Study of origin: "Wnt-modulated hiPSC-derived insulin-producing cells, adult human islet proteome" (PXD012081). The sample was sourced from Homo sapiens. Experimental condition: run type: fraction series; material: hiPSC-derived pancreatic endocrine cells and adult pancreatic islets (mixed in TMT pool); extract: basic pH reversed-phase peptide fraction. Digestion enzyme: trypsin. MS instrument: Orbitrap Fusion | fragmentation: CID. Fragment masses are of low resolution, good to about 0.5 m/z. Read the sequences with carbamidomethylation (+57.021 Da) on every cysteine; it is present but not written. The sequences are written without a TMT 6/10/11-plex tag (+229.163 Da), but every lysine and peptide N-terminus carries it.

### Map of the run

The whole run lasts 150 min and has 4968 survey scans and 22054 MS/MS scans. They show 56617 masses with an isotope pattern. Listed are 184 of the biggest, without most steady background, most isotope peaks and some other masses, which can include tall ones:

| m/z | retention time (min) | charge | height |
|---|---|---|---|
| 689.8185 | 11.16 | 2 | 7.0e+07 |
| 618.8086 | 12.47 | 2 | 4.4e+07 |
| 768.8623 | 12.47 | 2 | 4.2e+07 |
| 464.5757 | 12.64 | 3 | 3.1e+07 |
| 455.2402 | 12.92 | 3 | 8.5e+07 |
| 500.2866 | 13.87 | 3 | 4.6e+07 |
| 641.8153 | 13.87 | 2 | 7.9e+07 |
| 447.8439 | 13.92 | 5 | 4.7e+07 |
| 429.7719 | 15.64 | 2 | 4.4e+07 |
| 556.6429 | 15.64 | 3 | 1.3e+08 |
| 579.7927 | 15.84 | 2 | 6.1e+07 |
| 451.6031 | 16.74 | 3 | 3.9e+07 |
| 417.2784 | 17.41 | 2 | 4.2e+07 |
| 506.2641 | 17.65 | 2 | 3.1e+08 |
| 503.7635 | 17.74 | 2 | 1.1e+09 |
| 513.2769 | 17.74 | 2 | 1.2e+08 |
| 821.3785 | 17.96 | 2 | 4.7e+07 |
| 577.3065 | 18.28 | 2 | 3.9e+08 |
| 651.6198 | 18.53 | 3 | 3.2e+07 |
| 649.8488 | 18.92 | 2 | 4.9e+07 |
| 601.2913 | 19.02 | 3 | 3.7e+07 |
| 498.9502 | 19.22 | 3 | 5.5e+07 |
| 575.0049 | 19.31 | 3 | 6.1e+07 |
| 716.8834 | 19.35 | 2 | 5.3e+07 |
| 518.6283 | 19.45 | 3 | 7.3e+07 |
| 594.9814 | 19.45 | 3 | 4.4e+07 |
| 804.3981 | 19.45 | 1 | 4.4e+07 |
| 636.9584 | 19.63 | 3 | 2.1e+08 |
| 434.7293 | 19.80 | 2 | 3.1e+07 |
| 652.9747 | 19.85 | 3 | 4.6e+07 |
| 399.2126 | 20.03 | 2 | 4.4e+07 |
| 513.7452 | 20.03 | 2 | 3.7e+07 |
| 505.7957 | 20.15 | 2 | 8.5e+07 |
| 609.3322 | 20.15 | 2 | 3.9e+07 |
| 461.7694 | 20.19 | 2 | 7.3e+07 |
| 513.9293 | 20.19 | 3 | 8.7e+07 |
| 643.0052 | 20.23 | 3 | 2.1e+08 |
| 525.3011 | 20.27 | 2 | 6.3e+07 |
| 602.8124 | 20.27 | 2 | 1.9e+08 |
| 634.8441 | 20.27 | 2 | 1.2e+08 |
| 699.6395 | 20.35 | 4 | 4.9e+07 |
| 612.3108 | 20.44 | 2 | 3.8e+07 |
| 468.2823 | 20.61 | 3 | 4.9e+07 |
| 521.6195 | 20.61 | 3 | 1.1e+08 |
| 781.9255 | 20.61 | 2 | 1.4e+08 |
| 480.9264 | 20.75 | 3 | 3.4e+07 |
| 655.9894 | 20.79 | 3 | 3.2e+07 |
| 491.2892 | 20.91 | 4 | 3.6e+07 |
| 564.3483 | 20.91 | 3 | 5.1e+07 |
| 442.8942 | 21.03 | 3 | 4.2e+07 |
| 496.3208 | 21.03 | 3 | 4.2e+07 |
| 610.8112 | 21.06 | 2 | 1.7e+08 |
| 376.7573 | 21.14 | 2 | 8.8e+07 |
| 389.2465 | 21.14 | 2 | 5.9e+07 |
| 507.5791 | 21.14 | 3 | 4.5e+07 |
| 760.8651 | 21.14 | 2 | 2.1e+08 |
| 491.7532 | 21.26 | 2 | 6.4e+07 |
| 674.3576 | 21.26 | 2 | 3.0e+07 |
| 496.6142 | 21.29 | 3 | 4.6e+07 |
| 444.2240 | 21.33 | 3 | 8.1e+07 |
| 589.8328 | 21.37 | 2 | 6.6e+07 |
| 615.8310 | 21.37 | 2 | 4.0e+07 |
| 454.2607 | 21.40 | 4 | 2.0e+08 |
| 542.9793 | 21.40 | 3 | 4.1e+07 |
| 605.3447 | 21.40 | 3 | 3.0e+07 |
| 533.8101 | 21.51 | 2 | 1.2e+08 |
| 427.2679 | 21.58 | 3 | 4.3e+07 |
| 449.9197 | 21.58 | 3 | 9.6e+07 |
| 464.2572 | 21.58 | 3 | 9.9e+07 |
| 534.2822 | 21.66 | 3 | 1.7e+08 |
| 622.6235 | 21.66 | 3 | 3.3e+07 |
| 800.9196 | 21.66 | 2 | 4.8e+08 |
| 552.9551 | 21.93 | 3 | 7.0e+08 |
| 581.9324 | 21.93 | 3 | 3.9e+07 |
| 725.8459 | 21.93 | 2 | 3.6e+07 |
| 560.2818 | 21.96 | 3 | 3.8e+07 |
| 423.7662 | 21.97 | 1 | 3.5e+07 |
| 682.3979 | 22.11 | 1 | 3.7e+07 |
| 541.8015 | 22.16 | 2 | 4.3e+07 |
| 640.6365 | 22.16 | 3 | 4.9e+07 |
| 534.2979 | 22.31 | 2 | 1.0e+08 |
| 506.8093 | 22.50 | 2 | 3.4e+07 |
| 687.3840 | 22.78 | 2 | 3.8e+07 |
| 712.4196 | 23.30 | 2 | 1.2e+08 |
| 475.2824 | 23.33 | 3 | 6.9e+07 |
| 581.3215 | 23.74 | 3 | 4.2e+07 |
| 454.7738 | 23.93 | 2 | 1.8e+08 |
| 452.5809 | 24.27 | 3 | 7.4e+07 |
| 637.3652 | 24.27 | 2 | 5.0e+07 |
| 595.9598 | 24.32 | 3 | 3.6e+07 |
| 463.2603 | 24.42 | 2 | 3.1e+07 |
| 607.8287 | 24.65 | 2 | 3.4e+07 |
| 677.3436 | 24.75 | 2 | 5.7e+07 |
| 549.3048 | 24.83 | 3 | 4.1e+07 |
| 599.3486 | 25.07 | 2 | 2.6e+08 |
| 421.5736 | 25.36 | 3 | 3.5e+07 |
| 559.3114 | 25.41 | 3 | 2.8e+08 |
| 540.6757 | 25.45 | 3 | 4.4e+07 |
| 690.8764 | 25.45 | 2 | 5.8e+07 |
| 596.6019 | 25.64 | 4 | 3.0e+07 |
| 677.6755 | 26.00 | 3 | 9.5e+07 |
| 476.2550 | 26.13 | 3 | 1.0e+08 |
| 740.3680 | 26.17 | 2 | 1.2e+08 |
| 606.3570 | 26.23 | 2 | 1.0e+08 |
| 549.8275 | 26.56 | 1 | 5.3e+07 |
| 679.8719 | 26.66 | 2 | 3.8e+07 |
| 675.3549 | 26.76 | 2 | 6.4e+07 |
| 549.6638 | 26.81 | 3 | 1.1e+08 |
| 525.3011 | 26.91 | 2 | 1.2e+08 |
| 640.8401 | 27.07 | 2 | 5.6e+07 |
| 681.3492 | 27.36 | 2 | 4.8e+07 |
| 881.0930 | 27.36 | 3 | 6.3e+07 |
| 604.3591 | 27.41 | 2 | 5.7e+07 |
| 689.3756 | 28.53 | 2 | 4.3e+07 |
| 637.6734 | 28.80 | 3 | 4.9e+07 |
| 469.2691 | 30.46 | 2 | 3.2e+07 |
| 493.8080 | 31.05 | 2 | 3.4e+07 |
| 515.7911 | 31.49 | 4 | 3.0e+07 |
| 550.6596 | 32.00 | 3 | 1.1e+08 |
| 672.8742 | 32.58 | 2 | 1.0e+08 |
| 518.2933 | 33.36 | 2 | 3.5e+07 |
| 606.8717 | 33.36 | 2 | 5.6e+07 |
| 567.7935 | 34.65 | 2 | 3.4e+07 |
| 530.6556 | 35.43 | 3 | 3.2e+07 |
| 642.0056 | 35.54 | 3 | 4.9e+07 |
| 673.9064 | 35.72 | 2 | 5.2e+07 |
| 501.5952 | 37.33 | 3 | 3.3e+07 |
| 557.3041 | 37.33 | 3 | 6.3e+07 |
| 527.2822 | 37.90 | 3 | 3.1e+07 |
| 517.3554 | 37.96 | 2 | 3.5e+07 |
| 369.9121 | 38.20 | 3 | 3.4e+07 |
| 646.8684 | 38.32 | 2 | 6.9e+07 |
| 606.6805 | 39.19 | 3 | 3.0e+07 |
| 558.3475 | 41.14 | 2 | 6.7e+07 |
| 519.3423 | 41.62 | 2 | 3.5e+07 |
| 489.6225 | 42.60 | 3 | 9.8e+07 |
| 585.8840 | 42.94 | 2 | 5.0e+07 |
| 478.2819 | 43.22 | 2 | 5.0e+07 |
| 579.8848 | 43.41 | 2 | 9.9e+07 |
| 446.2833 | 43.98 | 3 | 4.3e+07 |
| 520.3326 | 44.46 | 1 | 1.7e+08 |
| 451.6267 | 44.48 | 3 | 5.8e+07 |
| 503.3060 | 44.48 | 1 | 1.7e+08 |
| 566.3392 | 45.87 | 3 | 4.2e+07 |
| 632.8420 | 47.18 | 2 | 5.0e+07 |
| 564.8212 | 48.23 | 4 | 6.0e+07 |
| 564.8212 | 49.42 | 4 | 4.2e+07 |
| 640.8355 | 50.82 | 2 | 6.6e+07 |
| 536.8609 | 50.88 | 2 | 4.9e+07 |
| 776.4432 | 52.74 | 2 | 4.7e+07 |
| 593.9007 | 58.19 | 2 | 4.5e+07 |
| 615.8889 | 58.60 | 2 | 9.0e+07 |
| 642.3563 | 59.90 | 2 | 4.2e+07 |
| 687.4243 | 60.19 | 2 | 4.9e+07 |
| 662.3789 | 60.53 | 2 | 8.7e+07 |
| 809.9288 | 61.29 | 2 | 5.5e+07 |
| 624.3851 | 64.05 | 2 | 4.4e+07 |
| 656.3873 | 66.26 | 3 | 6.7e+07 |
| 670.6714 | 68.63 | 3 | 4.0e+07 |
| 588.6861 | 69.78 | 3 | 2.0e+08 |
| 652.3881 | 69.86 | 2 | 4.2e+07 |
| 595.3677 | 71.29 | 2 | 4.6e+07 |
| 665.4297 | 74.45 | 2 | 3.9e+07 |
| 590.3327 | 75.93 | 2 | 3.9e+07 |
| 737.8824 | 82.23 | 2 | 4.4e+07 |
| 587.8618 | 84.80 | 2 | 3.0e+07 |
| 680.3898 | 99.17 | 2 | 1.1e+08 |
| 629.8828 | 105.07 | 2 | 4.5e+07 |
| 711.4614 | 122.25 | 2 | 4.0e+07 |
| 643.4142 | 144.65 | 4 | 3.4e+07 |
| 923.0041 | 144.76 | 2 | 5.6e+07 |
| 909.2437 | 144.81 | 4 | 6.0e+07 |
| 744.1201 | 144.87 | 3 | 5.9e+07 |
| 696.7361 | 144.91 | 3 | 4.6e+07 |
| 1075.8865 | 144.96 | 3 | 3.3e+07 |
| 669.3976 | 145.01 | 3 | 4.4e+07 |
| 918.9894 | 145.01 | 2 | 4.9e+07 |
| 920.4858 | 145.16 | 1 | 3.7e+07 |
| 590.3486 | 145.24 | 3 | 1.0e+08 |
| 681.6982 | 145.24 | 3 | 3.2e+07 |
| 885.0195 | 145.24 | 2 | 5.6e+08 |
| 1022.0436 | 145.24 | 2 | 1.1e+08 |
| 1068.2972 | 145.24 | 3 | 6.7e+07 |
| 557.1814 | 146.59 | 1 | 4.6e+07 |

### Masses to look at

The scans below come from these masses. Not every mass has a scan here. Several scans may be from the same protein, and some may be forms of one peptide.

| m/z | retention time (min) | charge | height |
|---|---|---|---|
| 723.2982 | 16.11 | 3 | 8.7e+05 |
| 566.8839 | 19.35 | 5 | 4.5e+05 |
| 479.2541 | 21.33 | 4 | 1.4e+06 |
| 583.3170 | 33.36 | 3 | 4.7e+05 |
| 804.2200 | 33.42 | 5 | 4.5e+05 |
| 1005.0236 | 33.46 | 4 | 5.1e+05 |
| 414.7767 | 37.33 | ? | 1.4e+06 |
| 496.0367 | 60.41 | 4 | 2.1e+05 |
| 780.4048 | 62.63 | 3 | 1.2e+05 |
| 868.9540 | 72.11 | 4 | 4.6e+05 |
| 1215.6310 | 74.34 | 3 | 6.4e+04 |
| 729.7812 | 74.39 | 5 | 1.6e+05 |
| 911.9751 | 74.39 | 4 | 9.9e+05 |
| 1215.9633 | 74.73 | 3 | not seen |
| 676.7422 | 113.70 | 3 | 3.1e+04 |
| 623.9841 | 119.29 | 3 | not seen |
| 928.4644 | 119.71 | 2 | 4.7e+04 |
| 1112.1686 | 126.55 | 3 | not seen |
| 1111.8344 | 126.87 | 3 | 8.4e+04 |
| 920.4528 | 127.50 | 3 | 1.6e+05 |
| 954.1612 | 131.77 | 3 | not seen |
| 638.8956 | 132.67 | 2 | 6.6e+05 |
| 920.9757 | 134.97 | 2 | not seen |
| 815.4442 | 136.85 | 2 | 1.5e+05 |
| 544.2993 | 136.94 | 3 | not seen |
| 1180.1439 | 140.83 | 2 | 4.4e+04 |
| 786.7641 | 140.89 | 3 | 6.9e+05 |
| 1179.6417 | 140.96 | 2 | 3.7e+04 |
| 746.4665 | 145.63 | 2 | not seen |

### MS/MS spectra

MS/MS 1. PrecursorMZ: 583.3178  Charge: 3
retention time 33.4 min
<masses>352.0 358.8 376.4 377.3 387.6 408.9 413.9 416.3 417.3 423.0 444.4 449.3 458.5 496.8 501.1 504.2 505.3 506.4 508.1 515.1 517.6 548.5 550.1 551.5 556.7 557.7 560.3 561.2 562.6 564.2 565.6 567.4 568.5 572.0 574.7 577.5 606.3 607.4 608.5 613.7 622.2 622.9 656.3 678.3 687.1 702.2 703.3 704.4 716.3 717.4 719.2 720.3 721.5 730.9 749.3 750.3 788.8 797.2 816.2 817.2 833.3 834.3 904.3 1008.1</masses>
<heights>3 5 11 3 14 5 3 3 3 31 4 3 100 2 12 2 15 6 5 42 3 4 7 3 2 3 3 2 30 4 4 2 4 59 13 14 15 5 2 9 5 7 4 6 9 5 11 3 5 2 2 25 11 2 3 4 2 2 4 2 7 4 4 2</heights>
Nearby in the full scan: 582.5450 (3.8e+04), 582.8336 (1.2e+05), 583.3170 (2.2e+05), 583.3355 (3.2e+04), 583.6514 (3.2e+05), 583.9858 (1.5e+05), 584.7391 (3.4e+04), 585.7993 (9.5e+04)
Leading candidate: FSDHGAALNTEK
Confidence: 0.99
Assigned peaks: 458.5 b7^2 | 572.0 b9^2 | 515.1 b8^2 | 423.0 b6^2 | 720.3 y4 | 606.3 y3 | 505.3 y2 | 387.6 b5^2 | 577.5 p-H2O^3 | 376.4 y1 | 703.3 y4-NH3 | 613.7 b10-H2O^2 or b10-NH3^2 | 687.1 b11^2 | 833.3 y5 | 506.4 y2 M+1 | 716.3 b4 | 607.4 y3 M+1 | 834.3 y5 M+1 | 704.4 y4-NH3 M+1 | 717.4 b4 M+1

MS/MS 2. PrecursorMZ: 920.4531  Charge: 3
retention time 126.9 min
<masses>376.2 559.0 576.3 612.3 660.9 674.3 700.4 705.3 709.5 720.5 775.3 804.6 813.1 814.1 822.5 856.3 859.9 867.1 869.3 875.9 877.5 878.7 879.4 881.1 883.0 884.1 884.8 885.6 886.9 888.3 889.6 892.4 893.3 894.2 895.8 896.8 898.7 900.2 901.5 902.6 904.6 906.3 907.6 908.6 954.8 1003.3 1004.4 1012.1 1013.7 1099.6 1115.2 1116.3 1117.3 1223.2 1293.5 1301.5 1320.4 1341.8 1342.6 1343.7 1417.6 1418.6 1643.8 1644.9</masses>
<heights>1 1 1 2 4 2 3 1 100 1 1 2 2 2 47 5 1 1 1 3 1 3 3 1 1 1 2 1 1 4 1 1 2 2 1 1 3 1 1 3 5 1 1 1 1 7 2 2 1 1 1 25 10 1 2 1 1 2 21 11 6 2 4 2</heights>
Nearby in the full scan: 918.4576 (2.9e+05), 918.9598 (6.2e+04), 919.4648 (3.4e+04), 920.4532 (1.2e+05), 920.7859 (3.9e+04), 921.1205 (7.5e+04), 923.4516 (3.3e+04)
Leading candidate: SDIETLDIPEPPPNSGYECQLR
Confidence: 0.99
Assigned peaks: 709.5 y12^2 | 822.5 y14^2 | 1116.3 b8 | 1342.6 b10 | 1343.7 b10 M+1 | 1117.3 b8 M+1 | 1003.3 b7 | 1417.6 y12 | 888.3 b6 | 660.9 y11^2 | 1643.8 y14 | 700.4 y12-H2O^2 | 878.7 y15^2 | 1418.6 y12 M+1 | 1004.4 b7 M+1 | 1644.9 y14 M+1

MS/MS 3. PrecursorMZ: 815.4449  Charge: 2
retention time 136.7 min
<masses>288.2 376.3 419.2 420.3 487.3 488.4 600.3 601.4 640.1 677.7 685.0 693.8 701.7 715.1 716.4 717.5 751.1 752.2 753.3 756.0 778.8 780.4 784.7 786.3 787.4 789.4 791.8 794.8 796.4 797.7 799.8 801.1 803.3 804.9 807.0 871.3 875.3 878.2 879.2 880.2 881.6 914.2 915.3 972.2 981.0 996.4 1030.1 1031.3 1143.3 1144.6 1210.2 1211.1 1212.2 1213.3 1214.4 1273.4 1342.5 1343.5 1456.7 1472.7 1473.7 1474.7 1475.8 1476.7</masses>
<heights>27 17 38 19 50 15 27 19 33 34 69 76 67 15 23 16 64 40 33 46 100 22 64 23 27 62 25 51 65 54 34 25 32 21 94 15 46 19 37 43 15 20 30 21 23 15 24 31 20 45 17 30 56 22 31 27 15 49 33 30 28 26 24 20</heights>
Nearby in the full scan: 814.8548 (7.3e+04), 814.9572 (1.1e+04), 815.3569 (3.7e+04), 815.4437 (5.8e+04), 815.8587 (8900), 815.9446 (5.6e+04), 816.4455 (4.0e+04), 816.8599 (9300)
Leading candidate: QELWQGLEELR
Confidence: 0.90
Assigned peaks: 487.3 b2 | 288.2 y2 | 600.3 b3 | 716.4 y6 | 786.3 b4 | 1342.5 b9 | 488.4 b2 M+1

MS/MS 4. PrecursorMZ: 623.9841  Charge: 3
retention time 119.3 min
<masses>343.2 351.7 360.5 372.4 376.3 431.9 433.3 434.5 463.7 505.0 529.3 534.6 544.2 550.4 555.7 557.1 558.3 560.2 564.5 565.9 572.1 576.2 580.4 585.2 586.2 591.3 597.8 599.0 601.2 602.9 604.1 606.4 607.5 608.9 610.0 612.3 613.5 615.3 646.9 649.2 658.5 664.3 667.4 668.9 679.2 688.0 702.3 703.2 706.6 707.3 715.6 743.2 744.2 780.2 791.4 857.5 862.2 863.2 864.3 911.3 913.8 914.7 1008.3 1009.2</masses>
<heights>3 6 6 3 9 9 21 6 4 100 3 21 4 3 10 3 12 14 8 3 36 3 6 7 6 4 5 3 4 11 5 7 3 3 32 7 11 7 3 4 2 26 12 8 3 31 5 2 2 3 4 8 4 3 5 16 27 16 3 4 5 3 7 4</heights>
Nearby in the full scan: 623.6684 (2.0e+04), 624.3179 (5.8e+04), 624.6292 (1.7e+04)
Leading candidate: IPDFCPPAPDQIDR
Confidence: 0.99
Assigned peaks: 505.0 y9^2 | 862.2 b5 | 863.2 b5 M+1 | 431.9 b5^2 | 743.2 y6 | 1008.3 y9 | 702.3 b4 | 1009.2 y9 M+1 | 744.2 y6 M+1 | 911.3 y8 | 343.2 b1 | 703.2 b4 M+1

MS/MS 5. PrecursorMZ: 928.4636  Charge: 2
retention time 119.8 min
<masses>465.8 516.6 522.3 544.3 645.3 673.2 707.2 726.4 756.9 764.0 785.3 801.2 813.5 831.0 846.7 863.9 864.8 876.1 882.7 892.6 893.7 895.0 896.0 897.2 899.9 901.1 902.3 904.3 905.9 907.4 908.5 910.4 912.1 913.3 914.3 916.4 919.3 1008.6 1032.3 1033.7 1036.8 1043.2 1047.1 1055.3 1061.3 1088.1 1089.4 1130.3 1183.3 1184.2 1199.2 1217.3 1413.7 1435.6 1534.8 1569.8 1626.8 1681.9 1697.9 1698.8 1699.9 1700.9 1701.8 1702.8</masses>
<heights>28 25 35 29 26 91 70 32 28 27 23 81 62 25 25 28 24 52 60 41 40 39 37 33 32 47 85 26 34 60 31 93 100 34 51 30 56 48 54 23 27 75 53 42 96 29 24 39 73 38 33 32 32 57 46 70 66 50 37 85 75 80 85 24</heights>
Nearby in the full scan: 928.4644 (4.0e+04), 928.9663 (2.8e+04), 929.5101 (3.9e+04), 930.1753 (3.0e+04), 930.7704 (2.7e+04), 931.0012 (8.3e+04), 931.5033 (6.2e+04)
Leading candidate: GPCEQELSSFAVFR
Confidence: 0.99
Assigned peaks: 673.2 b4 | 801.2 b5 | 1183.3 y10 | 1569.8 y13 | 813.5 y7 | 1435.6 b11 | 919.3 p-H2O^2 | 1681.9 b13 | 1534.8 b12 | 1055.3 y9 | 1130.3 b8 | 1184.2 y10 M+1 | 726.4 y6 | 544.3 b3 | 645.3 a4 | 785.3 y13^2

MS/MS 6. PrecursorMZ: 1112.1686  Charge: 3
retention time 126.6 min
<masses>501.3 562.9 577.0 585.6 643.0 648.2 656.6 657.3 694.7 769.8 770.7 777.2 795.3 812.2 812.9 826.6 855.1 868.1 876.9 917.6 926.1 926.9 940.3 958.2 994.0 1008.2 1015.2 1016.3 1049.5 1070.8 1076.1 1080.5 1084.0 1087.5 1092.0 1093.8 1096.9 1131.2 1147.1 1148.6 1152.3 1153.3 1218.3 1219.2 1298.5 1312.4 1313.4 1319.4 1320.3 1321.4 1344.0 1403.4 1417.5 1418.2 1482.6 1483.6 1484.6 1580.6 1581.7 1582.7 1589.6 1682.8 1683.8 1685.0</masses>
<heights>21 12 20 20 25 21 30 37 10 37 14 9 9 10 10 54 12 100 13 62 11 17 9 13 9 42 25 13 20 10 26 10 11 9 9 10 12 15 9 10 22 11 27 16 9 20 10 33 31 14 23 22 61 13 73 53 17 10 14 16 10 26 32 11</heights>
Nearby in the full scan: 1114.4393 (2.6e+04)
Leading candidate: DYSVTYGHCPEITVYTSCCYFPSAAR with an M+1 precursor
Confidence: 0.99
Assigned peaks: 1482.6 y12 | 917.6 b14-H2O^2 | 1417.5 b21^2 | 826.6 b12^2 | 1483.6 y12 M+1 | 1008.2 b15^2 | 769.8 b11^2 | 1319.4 y11 | 1320.3 y11 M+1 | 656.6 b9^2 | 1218.3 y10 | 1015.2 b7 | 1344.0 b20^2 | 1152.3 b8 | 648.2 y6 | 501.3 y5 | 1049.5 b16-H2O^2 | 577.0 b3-H2O or b8^2 | 1312.4 b9 | 1219.2 y10 M+1 | 1582.7 y13 M+1 | 1131.2 y9 | 1581.7 y13 | 876.9 b13^2 | 1016.3 b7 M+1 | 958.2 b6 | 1153.3 b8 M+1 | 1313.4 b9 M+1 | 777.2 b5-H2O | 795.3 b5 | 940.3 b6-H2O

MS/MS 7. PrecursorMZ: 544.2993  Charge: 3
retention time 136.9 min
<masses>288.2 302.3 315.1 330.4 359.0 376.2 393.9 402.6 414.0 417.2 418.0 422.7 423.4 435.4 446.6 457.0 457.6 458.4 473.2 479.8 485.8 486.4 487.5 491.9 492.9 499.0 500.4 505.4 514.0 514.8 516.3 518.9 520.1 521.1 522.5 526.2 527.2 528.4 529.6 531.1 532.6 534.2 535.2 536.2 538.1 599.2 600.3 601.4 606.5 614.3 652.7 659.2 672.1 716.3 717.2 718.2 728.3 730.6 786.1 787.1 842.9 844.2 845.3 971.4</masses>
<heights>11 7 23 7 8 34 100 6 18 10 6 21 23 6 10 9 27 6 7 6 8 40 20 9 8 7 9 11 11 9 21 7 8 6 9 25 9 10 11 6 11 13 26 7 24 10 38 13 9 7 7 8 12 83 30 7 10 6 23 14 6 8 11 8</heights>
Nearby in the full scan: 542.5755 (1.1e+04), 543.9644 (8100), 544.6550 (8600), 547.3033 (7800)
Leading candidate: QELWQGLEELR with an M+1 precursor
Confidence: 0.99
Assigned peaks: 393.9 b4^2 | 716.3 y6 | 486.4 b6^2 | 600.3 b3 | 717.2 y6 M+1 | 538.1 p-H2O^3 | 422.7 y7^2 | 601.4 b3 M+1 | 672.1 b9^2 | 288.2 y2 | 417.2 y3 | 728.3 b10^2 | 659.2 y5 | 971.4 b6

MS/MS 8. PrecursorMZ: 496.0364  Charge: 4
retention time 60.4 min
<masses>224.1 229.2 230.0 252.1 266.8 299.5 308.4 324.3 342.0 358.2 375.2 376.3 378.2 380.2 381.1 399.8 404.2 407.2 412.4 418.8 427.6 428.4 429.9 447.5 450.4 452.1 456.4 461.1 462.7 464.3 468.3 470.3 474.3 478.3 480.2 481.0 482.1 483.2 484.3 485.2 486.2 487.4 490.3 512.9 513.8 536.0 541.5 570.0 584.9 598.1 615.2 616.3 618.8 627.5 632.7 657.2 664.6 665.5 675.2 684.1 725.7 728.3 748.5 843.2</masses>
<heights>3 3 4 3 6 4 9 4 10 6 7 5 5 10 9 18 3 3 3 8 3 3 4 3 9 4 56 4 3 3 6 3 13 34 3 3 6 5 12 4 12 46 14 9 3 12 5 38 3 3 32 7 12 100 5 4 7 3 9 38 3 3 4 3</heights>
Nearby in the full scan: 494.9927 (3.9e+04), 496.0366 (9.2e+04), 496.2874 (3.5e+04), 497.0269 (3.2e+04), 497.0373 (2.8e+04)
Leading candidate: QQELDNLLHEKR
Confidence: 0.99
Assigned peaks: 627.5 y8^2 | 456.4 y9^3 or y5^2 | 570.0 y7^2 | 684.1 y9^2 | 615.2 b3 | 399.8 y4^2 | 486.2 b2 | 618.8 y8-NH3^2 or y8-H2O^2 | 536.0 b7^2 | 308.4 b3^2 | 512.9 y6^2 | 418.8 y8^3 | 616.3 b3 M+1 | 358.2 b1 | 748.5 y10^2 | 728.3 b4

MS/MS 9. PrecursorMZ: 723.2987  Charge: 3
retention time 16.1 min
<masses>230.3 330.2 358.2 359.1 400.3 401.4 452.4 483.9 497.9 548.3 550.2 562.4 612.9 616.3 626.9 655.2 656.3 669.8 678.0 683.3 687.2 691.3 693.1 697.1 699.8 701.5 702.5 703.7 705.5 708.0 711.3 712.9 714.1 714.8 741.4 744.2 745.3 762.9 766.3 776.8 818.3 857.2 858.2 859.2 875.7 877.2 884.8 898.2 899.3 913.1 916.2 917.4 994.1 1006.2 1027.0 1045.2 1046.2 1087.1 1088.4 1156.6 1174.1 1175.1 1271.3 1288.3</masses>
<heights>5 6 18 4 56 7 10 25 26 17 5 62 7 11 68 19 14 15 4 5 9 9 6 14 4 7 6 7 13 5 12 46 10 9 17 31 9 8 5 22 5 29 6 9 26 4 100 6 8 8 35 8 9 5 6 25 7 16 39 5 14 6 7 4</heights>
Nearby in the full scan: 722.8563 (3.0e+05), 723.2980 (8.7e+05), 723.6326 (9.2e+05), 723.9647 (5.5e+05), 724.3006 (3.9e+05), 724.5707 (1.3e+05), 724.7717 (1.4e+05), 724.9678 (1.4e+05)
Leading candidate: CCFCHEEGDGATDGPAR
Confidence: 0.99
Assigned peaks: 884.8 b13^2 | 626.9 b7^2 | 562.4 b6^2 | 400.3 y4 | 712.9 b9^2 | 916.2 y10 | 744.2 y8 | 857.2 b4 | 497.9 b5^2 | 875.7 b13-H2O^2 | 1045.2 y11 | 776.8 b11^2 | 655.2 b8^2 | 741.4 b10^2 | 697.1 b3 | 687.2 y7 | 859.2 y9 | 745.3 y8 M+1 | 994.1 b5 | 917.4 y10 M+1 | 913.1 b14^2 | 703.7 b9-H2O^2 | 1046.2 y11 M+1 | 401.4 y4 M+1 | 898.2 y10-H2O | 858.2 b4 M+1 | 818.3 b12-H2O^2

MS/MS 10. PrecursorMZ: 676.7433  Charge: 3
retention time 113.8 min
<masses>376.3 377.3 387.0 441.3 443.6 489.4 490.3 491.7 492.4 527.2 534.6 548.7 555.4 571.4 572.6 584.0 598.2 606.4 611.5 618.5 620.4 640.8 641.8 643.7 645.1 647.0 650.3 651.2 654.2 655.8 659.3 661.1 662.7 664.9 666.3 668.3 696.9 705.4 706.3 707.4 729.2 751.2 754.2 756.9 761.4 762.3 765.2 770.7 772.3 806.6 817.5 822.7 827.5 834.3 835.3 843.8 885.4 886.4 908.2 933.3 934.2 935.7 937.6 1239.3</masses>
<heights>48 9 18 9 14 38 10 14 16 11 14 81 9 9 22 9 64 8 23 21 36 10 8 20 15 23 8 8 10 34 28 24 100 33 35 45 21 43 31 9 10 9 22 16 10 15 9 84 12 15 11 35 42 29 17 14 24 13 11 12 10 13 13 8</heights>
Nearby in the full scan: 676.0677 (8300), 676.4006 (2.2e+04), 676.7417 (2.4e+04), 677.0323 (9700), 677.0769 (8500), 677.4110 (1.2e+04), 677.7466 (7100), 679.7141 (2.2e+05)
Leading candidate: RSLGEIPIVESEIK
Confidence: 0.99
Assigned peaks: 662.7 b10^2 | 770.7 b12^2 | 548.7 b8^2 | 598.2 b9^2 | 376.3 y1 | 705.4 y4 | 827.5 b13^2 | 489.4 y2 | 834.3 y5 | 885.4 b6 | 572.6 y8^2 | 618.5 y3 | 835.3 y5 M+1 | 443.6 b6^2 | 491.7 b7^2 | 886.4 b6 M+1 | 772.3 b5 | 817.5 y5-NH3 | 490.3 y2 M+1 | 377.3 y1 M+1

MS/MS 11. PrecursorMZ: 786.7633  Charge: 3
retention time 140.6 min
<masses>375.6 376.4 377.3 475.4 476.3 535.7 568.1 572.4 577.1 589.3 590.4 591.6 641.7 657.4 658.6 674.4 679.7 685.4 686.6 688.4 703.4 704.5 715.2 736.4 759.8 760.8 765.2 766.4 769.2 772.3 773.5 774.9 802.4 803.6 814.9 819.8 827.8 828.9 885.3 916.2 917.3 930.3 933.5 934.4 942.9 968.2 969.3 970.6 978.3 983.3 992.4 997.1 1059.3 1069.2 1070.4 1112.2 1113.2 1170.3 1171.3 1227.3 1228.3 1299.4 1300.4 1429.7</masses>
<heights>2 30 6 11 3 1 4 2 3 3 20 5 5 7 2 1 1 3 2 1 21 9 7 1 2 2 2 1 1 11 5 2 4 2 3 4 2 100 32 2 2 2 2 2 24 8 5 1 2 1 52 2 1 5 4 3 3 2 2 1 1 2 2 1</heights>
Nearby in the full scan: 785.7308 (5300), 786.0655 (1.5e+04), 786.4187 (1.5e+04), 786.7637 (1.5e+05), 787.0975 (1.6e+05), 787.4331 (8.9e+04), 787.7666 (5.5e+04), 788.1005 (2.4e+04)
Leading candidate: NAELDPVTTEEQVLDVK
Confidence: 0.99
Assigned peaks: 828.9 b13^2 | 992.4 b16^2 | 885.3 b14^2 | 376.4 y1 | 942.9 b15^2 | 703.4 y4 | 590.4 y3 | 475.4 y2 | 772.3 b5 | 704.5 y4 M+1 | 968.2 b7 | 657.4 b4 | 377.3 y1 M+1 | 969.3 b7 M+1 | 773.5 b5 M+1 | 802.4 y5 | 476.3 y2 M+1 | 685.4 y4-H2O | 572.4 y3-H2O | 658.6 b4 M+1 | 686.6 y4-H2O M+1

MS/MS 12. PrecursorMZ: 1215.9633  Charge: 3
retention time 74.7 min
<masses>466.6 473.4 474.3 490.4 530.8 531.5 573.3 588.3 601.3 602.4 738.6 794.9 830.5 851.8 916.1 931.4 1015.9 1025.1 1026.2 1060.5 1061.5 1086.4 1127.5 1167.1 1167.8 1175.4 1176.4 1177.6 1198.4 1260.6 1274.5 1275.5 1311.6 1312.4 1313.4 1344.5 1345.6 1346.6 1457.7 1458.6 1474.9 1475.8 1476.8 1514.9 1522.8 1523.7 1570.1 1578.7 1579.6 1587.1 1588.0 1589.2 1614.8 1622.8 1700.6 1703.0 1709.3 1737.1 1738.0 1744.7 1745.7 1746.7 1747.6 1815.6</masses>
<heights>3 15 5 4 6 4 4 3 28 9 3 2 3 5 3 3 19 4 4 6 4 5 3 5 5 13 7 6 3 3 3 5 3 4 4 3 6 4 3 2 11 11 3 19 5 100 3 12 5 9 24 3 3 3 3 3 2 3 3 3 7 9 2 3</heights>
Leading candidate: ATAQPPTETGESSQAEENIEAVDETKPK with an M+1 precursor
Confidence: 0.80
Close rivals: ATAQPPTETGESSQAEEN(+0.98)IEAVDETKPK (0.10); ATAQ(+0.98)PPTETGESSQAEENIEAVDETKPK (0.05)
A deamidated peptide is hard to tell from a heavier isotope of the unmodified one.
Assigned peaks, taking the likeliest candidate: 601.3 b4 | 1588.0 y10 | 1015.9 y14^2 or y24^3 | 473.4 y2 or b3 | 1175.4 y6 | 1578.7 y25-NH3^2 or b26-NH3^2 | 1474.9 y9 | 1475.8 y9 M+1 | 1587.1 y25^2 or b26^2 | 602.4 b4 M+1 | 1176.4 y6 M+1 | 530.8 y5^2 | 1167.1 y17^2 | 1522.8 y24^2 | 1614.8 b14 | 830.5 y3 | 916.1 y12^2 | 466.6 y4^2

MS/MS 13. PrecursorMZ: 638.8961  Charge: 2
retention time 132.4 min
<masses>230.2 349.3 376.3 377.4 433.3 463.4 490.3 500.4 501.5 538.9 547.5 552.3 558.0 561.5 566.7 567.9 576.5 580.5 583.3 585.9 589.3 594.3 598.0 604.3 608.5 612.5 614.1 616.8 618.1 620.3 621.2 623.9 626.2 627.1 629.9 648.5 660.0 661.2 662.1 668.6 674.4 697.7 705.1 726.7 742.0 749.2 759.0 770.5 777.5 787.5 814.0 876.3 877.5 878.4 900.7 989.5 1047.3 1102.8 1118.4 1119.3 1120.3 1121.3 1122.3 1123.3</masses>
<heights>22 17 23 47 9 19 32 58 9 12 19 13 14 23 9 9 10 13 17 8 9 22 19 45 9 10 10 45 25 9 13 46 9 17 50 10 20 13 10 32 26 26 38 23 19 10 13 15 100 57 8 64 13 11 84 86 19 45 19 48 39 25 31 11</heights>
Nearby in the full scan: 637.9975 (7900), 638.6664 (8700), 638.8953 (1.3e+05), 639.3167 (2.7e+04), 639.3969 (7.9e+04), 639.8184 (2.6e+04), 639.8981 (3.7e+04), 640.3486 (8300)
Leading candidate: FLGTEVLLR
Confidence: 0.99
Assigned peaks: 777.5 b5 | 989.5 b7 | 900.7 y8 | 876.3 b6 | 500.4 y4 | 787.5 y7 | 629.9 p-H2O^2 | 377.4 b1 | 1102.8 b8 | 490.3 b2 | 547.5 b3 | 349.3 a1 | 770.5 y7-NH3 | 877.5 b6 M+1 | 648.5 b4 | 501.5 y4 M+1

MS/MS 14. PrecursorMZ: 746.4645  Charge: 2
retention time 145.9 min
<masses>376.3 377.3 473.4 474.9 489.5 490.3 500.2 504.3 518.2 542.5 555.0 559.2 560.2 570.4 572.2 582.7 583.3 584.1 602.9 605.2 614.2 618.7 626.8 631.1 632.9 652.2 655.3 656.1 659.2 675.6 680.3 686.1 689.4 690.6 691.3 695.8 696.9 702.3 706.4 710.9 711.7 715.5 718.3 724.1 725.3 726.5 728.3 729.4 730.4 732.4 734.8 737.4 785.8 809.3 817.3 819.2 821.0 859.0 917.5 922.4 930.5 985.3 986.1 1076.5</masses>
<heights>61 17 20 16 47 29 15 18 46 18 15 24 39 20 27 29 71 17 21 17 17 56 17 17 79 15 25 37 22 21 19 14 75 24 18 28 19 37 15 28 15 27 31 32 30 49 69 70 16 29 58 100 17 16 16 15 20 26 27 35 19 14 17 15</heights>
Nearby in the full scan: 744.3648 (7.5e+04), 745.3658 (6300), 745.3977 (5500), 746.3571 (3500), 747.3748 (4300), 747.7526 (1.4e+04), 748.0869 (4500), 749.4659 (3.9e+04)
Leading candidate: RRNFAELK
Confidence: 0.95
Assigned peaks: 737.4 p-H2O^2 | 689.4 y4 | 376.3 y1 | 489.5 y2 | 690.6 y4 M+1 | 542.5 b2 | 377.3 y1 M+1

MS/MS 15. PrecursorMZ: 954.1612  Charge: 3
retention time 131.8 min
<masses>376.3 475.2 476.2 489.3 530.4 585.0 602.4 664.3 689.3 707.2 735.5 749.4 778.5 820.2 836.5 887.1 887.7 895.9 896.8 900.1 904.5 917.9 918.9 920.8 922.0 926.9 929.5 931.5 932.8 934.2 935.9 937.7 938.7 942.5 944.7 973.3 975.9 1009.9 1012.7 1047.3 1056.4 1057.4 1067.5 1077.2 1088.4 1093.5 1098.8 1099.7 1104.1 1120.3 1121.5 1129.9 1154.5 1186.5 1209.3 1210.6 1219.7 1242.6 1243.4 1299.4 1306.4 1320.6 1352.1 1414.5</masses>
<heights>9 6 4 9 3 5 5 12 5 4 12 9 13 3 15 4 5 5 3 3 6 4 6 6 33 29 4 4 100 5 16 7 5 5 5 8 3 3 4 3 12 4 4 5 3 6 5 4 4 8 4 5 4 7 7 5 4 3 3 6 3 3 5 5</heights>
Leading candidate: STMDNPTTTQYASLM(+15.99)HSFILK
Confidence: 0.99
Assigned peaks: 935.9 b15-H2O^2 or b15-NH3^2 | 836.5 y5 | 735.5 b11^2 | 664.3 b4 | 1056.4 b17^2 | 489.3 y2 | 376.3 y1 | 749.4 y4 | 1186.5 b19^2 | 602.4 y3

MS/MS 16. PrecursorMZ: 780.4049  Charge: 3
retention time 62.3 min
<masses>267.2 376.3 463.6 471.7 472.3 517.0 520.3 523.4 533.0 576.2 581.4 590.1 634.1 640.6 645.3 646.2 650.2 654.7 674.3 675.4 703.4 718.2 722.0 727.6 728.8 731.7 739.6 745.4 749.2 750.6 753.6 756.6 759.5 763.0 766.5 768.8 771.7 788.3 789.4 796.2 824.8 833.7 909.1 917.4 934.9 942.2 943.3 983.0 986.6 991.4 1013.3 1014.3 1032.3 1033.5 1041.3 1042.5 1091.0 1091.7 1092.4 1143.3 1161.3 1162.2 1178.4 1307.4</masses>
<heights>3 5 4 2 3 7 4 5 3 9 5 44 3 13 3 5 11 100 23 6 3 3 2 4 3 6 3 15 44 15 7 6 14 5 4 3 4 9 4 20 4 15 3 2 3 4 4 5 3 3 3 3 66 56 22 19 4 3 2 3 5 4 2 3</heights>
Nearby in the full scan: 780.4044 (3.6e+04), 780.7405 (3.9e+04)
Leading candidate: EISDNPGVHEPGEPEFK
Confidence: 0.85
Close rivals: ELSDNPGVHEPGEPEFK (0.15)
These differ only by I and L, which have the same mass.
Assigned peaks, taking the likeliest candidate: 654.7 b10^2 | 1032.3 y7 | 749.2 y4 | 590.1 b9^2 | 674.3 b4 | 1041.3 b8 | 796.2 b13^2 | 833.7 y13^2 | 640.6 y9-H2O^2 | 650.2 y9^2 | 788.3 b5 | 675.4 b4 M+1 | 942.2 b7 | 789.4 b5 M+1 | 727.6 y11^2 | 1307.4 b10 | 1014.3 y7-H2O | 634.1 y3-H2O | 1178.4 b9

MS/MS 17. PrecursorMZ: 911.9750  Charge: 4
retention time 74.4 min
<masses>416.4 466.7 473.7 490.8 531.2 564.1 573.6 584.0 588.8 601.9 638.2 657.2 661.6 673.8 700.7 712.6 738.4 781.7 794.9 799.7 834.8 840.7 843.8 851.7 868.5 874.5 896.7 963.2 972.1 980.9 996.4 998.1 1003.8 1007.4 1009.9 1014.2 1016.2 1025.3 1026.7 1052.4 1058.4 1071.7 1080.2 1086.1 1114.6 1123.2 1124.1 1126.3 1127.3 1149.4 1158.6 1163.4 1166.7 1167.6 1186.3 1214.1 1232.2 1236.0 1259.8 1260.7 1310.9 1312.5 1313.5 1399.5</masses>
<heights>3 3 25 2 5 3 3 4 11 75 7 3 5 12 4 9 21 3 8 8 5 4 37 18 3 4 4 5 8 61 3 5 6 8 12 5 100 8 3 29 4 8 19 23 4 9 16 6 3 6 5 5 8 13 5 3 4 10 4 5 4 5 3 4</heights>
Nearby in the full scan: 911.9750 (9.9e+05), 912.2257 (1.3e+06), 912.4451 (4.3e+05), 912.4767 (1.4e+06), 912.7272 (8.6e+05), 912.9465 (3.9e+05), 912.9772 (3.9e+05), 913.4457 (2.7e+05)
Leading candidate: ATAQPPTETGESSQAEENIEAVDETKPK
Confidence: 0.99
Assigned peaks: 980.9 y13^2 | 843.8 b15^2 | 473.7 y2 or b3 | 1086.1 b19^2 | 738.4 y9^2 | 1080.2 y15^2 | 851.7 y11^2 | 673.8 y8^2 | 588.8 y6^2 | 1236.0 b22^2 | 794.9 y10^2 | 1007.4 y14-H2O^2 | 638.2 y7^2 | 531.2 y5^2 | 1310.9 y20^2 | 896.7 b7 | 466.7 y4^2

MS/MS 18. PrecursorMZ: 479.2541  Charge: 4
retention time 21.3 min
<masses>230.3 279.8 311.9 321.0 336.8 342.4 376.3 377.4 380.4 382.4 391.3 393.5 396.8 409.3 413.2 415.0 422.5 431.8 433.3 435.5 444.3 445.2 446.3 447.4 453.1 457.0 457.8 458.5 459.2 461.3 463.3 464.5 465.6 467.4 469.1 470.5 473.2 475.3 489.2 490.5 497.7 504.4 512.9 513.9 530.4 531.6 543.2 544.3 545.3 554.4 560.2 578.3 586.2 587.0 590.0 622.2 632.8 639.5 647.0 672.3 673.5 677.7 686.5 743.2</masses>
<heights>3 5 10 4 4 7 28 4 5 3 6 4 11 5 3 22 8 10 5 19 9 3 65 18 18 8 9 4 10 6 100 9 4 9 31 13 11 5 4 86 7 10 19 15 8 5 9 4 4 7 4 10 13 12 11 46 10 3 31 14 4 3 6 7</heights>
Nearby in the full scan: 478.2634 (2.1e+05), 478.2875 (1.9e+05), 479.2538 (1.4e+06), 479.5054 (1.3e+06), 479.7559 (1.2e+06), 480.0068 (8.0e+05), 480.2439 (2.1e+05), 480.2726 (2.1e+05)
Leading candidate: TDPEAFHQHM(+15.99)VK
Confidence: 0.99
Assigned peaks: 490.5 y10^3 | 446.3 b2 | 622.2 y8^2 or y3 | 647.0 b9^2 | 376.3 y1 | 415.0 y8^3 | 512.9 y6^2 | 447.4 b2 M+1 | 672.3 b4 | 586.2 y7^2 | 431.8 b9^3 | 578.3 b8^2 | 311.9 y3^2 | 444.3 y5^2 | 543.2 b3 | 686.5 y9^2 | 475.3 y2 | 544.3 b3 M+1 | 377.4 y1 M+1

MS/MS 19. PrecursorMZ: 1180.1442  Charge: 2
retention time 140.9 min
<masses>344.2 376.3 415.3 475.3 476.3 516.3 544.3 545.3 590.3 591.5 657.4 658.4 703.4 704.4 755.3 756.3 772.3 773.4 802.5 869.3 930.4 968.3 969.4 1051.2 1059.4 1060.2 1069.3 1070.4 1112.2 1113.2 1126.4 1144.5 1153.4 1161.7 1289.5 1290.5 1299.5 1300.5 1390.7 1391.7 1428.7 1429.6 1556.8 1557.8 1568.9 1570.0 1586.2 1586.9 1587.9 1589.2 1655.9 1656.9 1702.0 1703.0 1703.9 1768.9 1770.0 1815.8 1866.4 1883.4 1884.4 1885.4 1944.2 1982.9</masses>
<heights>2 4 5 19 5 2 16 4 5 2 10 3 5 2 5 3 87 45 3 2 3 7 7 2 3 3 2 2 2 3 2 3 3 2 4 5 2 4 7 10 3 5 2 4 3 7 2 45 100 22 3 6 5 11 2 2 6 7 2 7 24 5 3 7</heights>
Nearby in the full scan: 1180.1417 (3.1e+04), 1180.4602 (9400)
Leading candidate: NAELDPVTTEEQVLDVK with an M+1 precursor
Confidence: 0.99
Assigned peaks: 772.3 b5 | 1586.9 y12 | 773.4 b5 M+1 | 475.3 y2 | 544.3 b3 | 657.4 b4 | 1390.7 y10 | 1982.9 b16 | 755.3 b5-NH3 | 703.4 y4 | 476.3 y2 M+1 | 590.3 y3 | 415.3 b2 | 1702.0 y13 | 376.3 y1 | 545.3 b3 M+1 | 930.4 y6 | 1655.9 b13 | 1944.2 y15 | 1153.4 b9-NH3 | 658.4 b4 M+1 | 1568.9 y12-H2O | 1428.7 b11 | 756.3 b5-NH3 M+1 | 802.5 y5 | 1299.5 b10 | 344.2 b1 | 1069.3 b8 | 516.3 a3 | 1768.9 b14 | 1556.8 b12 | 869.3 b6 | 591.5 y3 M+1 | 704.4 y4 M+1

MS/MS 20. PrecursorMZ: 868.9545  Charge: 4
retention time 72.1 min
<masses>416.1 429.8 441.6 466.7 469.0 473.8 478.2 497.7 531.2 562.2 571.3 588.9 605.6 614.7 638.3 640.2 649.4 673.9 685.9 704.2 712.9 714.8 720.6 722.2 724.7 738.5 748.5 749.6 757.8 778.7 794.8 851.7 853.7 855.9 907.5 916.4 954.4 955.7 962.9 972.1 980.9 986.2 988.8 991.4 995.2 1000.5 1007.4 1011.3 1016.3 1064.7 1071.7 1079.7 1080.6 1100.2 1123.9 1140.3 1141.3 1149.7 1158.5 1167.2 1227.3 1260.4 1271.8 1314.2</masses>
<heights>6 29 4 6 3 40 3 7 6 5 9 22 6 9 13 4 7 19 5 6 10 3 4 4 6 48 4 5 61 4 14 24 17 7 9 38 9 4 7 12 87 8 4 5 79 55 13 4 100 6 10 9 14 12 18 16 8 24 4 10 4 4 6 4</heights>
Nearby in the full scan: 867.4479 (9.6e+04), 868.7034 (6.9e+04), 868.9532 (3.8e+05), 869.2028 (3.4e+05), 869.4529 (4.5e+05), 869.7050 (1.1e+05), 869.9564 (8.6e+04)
Compared with scan 17, the neutral mass is about 172.08 Da lighter. The peaks in common include scan 17's y4^2, y5^2, y7^2, y10^2, y11^2 and y13^2. Shifted by that mass, divided by the ion's charge: that scan's b7 to 724.7 (b5 here), b15^2 to 757.8 (b13^2 here), b22^2 to 1149.7 (b20^2 here).
Leading candidate: AQPPTETGESSQAEENIEAVDETKPK
Confidence: 0.99
Assigned peaks: 1016.3 y14^2 | 980.9 y13^2 | 757.8 b13^2 | 473.8 y2 | 916.4 y12^2 | 1149.7 b20^2 | 851.7 y11^2 | 1123.9 y16^2 | 853.7 b6 | 794.8 y10^2 | 1007.4 y14-H2O^2 | 638.3 y7^2 | 1100.2 b19^2 | 1167.2 y17^2 | 614.7 b10^2 | 531.2 y5^2 | 1064.7 b18^2 | 724.7 b5 | 416.1 y3^2 | 466.7 y4^2 | 1271.8 b22^2 | 1260.4 y19^2

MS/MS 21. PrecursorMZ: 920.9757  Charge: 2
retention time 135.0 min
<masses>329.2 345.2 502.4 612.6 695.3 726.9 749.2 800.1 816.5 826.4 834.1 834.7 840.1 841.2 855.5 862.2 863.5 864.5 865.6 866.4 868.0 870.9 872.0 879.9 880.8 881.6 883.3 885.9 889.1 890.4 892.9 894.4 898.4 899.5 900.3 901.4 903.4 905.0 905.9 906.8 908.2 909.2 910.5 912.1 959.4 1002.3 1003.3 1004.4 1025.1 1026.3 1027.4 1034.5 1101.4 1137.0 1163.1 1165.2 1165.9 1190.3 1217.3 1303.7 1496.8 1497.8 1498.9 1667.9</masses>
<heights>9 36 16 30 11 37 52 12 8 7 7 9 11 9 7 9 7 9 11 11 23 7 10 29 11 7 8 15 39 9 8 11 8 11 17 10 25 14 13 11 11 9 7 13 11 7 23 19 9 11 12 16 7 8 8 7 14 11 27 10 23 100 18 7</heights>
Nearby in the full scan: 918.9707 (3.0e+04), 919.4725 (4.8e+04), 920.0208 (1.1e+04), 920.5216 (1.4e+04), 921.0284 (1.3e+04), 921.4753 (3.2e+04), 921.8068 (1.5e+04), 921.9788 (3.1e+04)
Leading candidate: DPPIYSVGAFENFR
Confidence: 0.60
Assigned peaks: 749.2 y13^2 | 345.2 b1 | 1496.8 y13 | 912.1 p-H2O^2 | 695.3 y5-NH3 | 1026.3 y9

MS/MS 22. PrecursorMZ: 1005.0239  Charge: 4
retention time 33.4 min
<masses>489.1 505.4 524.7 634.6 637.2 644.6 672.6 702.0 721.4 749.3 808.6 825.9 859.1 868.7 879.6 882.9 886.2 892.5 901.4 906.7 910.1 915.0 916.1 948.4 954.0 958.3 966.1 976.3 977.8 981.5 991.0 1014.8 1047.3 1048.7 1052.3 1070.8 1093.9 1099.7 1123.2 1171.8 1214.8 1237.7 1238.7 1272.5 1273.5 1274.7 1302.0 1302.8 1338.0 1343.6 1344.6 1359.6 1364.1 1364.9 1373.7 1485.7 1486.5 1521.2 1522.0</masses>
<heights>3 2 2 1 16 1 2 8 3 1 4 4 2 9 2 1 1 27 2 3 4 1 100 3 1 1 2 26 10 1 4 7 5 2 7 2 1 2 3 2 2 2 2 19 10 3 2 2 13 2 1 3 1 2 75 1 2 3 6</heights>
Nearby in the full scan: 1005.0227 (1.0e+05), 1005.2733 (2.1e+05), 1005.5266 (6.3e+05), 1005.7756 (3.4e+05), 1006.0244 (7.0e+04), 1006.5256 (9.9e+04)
Leading candidate: AGETPSEEKKGEGDAATEQAAPQAPASSEEK
Confidence: 0.99
Assigned peaks: 916.1 b21^3 | 1373.7 b21^2 | 892.5 b11-H2O^2 or b20^3 | 976.3 y7 | 1272.5 y10 | 637.2 y10^2 | 1338.0 b20^2 | 1273.5 y10 M+1 | 868.7 b19^3 | 1047.3 y8 | 1521.2 b24^2 | 1123.2 b16^2 | 1359.6 a9 | 1343.6 y11 | 1344.6 y11 M+1

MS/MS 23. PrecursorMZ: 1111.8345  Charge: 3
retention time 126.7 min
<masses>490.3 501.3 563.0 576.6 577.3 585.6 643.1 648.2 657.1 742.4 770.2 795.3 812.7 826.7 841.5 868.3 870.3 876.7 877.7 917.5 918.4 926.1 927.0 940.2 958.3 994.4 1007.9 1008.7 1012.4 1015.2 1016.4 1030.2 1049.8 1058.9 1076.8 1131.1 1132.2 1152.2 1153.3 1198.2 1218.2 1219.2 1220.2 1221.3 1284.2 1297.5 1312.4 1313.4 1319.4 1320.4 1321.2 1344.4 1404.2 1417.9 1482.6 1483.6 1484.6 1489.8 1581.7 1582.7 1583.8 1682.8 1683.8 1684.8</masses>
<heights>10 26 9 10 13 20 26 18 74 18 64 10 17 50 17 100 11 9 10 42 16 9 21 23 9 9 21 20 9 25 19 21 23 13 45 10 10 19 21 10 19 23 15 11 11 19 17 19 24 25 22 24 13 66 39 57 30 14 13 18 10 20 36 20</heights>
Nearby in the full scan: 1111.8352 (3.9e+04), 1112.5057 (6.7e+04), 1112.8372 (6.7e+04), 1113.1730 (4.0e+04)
Leading candidate: DYSVTYGHCPEITVYTSCCYFPSAAR
Confidence: 0.99
Assigned peaks: 657.1 b9^2 | 770.2 b11^2 | 826.7 b12^2 | 917.5 b14-H2O^2 | 1482.6 y12 | 501.3 y5 | 1015.2 b7 | 1320.4 y22^2 | 1319.4 y11 | 1007.9 b15^2 | 1682.8 y14 | 1016.4 b7 M+1 | 1218.2 y10 | 648.2 y6 | 1058.9 b16^2 | 1581.7 y13 | 795.3 b5 | 958.3 b6 | 876.7 b13^2

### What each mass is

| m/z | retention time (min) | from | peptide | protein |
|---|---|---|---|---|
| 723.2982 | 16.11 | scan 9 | CCFCHEEGDGATDGPAR | KMT2D |
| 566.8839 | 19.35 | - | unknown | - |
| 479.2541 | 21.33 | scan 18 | TDPEAFHQHM(+15.99)VK | NBAS |
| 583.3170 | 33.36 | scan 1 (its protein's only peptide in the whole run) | FSDHGAALNTEK | ZNF462 (rests on one peptide) |
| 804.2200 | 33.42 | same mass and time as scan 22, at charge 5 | AGETPSEEKKGEGDAATEQAAPQAPASSEEK | GAP43 |
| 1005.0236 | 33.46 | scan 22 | AGETPSEEKKGEGDAATEQAAPQAPASSEEK | GAP43 |
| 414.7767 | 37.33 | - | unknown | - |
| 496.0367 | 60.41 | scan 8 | QQELDNLLHEKR | TBL3 |
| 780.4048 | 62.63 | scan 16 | EISDNPGVHEPGEPEFK | CPD (or a close relative) |
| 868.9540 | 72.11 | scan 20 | AQPPTETGESSQAEENIEAVDETKPK | GAP43 |
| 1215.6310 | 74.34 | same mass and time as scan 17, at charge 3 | ATAQPPTETGESSQAEENIEAVDETKPK | GAP43 |
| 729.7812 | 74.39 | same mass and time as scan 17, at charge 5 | ATAQPPTETGESSQAEENIEAVDETKPK | GAP43 |
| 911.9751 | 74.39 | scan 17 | ATAQPPTETGESSQAEENIEAVDETKPK | GAP43 |
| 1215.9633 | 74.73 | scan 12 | ATAQPPTETGESSQAEENIEAVDETKPK with an M+1 precursor (uncertain) | GAP43 |
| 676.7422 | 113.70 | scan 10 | RSLGEIPIVESEIK | COPB1 |
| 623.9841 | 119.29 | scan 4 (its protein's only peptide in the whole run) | IPDFCPPAPDQIDR | DUSP23 (rests on one peptide) |
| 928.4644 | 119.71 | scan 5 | GPCEQELSSFAVFR | KMT2D |
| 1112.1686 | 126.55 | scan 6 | DYSVTYGHCPEITVYTSCCYFPSAAR with an M+1 precursor | CPD |
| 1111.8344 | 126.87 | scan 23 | DYSVTYGHCPEITVYTSCCYFPSAAR | CPD |
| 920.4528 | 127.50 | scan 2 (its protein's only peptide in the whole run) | SDIETLDIPEPPPNSGYECQLR | UBTD2 (rests on one peptide) |
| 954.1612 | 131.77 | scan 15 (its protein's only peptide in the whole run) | STMDNPTTTQYASLM(+15.99)HSFILK | DYNLRB1 (rests on one peptide) |
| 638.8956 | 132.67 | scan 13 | FLGTEVLLR | RBM12B |
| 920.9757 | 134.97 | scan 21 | DPPIYSVGAFENFR (uncertain) | RBM12B, if the peptide is right |
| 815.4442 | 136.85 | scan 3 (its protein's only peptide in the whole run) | QELWQGLEELR | PPP2R5B (rests on one peptide) |
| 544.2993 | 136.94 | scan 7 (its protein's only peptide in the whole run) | QELWQGLEELR with an M+1 precursor | PPP2R5B (rests on one peptide) |
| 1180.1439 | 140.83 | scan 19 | NAELDPVTTEEQVLDVK with an M+1 precursor | MFN2 |
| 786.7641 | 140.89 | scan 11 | NAELDPVTTEEQVLDVK | MFN2 |
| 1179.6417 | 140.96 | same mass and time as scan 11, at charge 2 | NAELDPVTTEEQVLDVK | MFN2 |
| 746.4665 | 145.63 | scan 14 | RRNFAELK | RPL7 |

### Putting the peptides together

- Scans 5 and 9: 2 peptides of Histone-lysine N-methyltransferase 2D (KMT2D, O14686). These scans cover residues 5032-5048 and 5140-5153 of its 5537 residues.
- Scans 6, 16 and 23: 2 peptides of Carboxypeptidase D (CPD, O75976). These scans cover residues 542-558 and 1167-1192 of its 1380 residues. 1 of the peptides could also come from a close relative.
- Scans 12, 17, 20 and 22: 3 peptides of Neuromodulin (GAP43, P17677). These scans cover residues 104-134 and 191-218 of its 238 residues.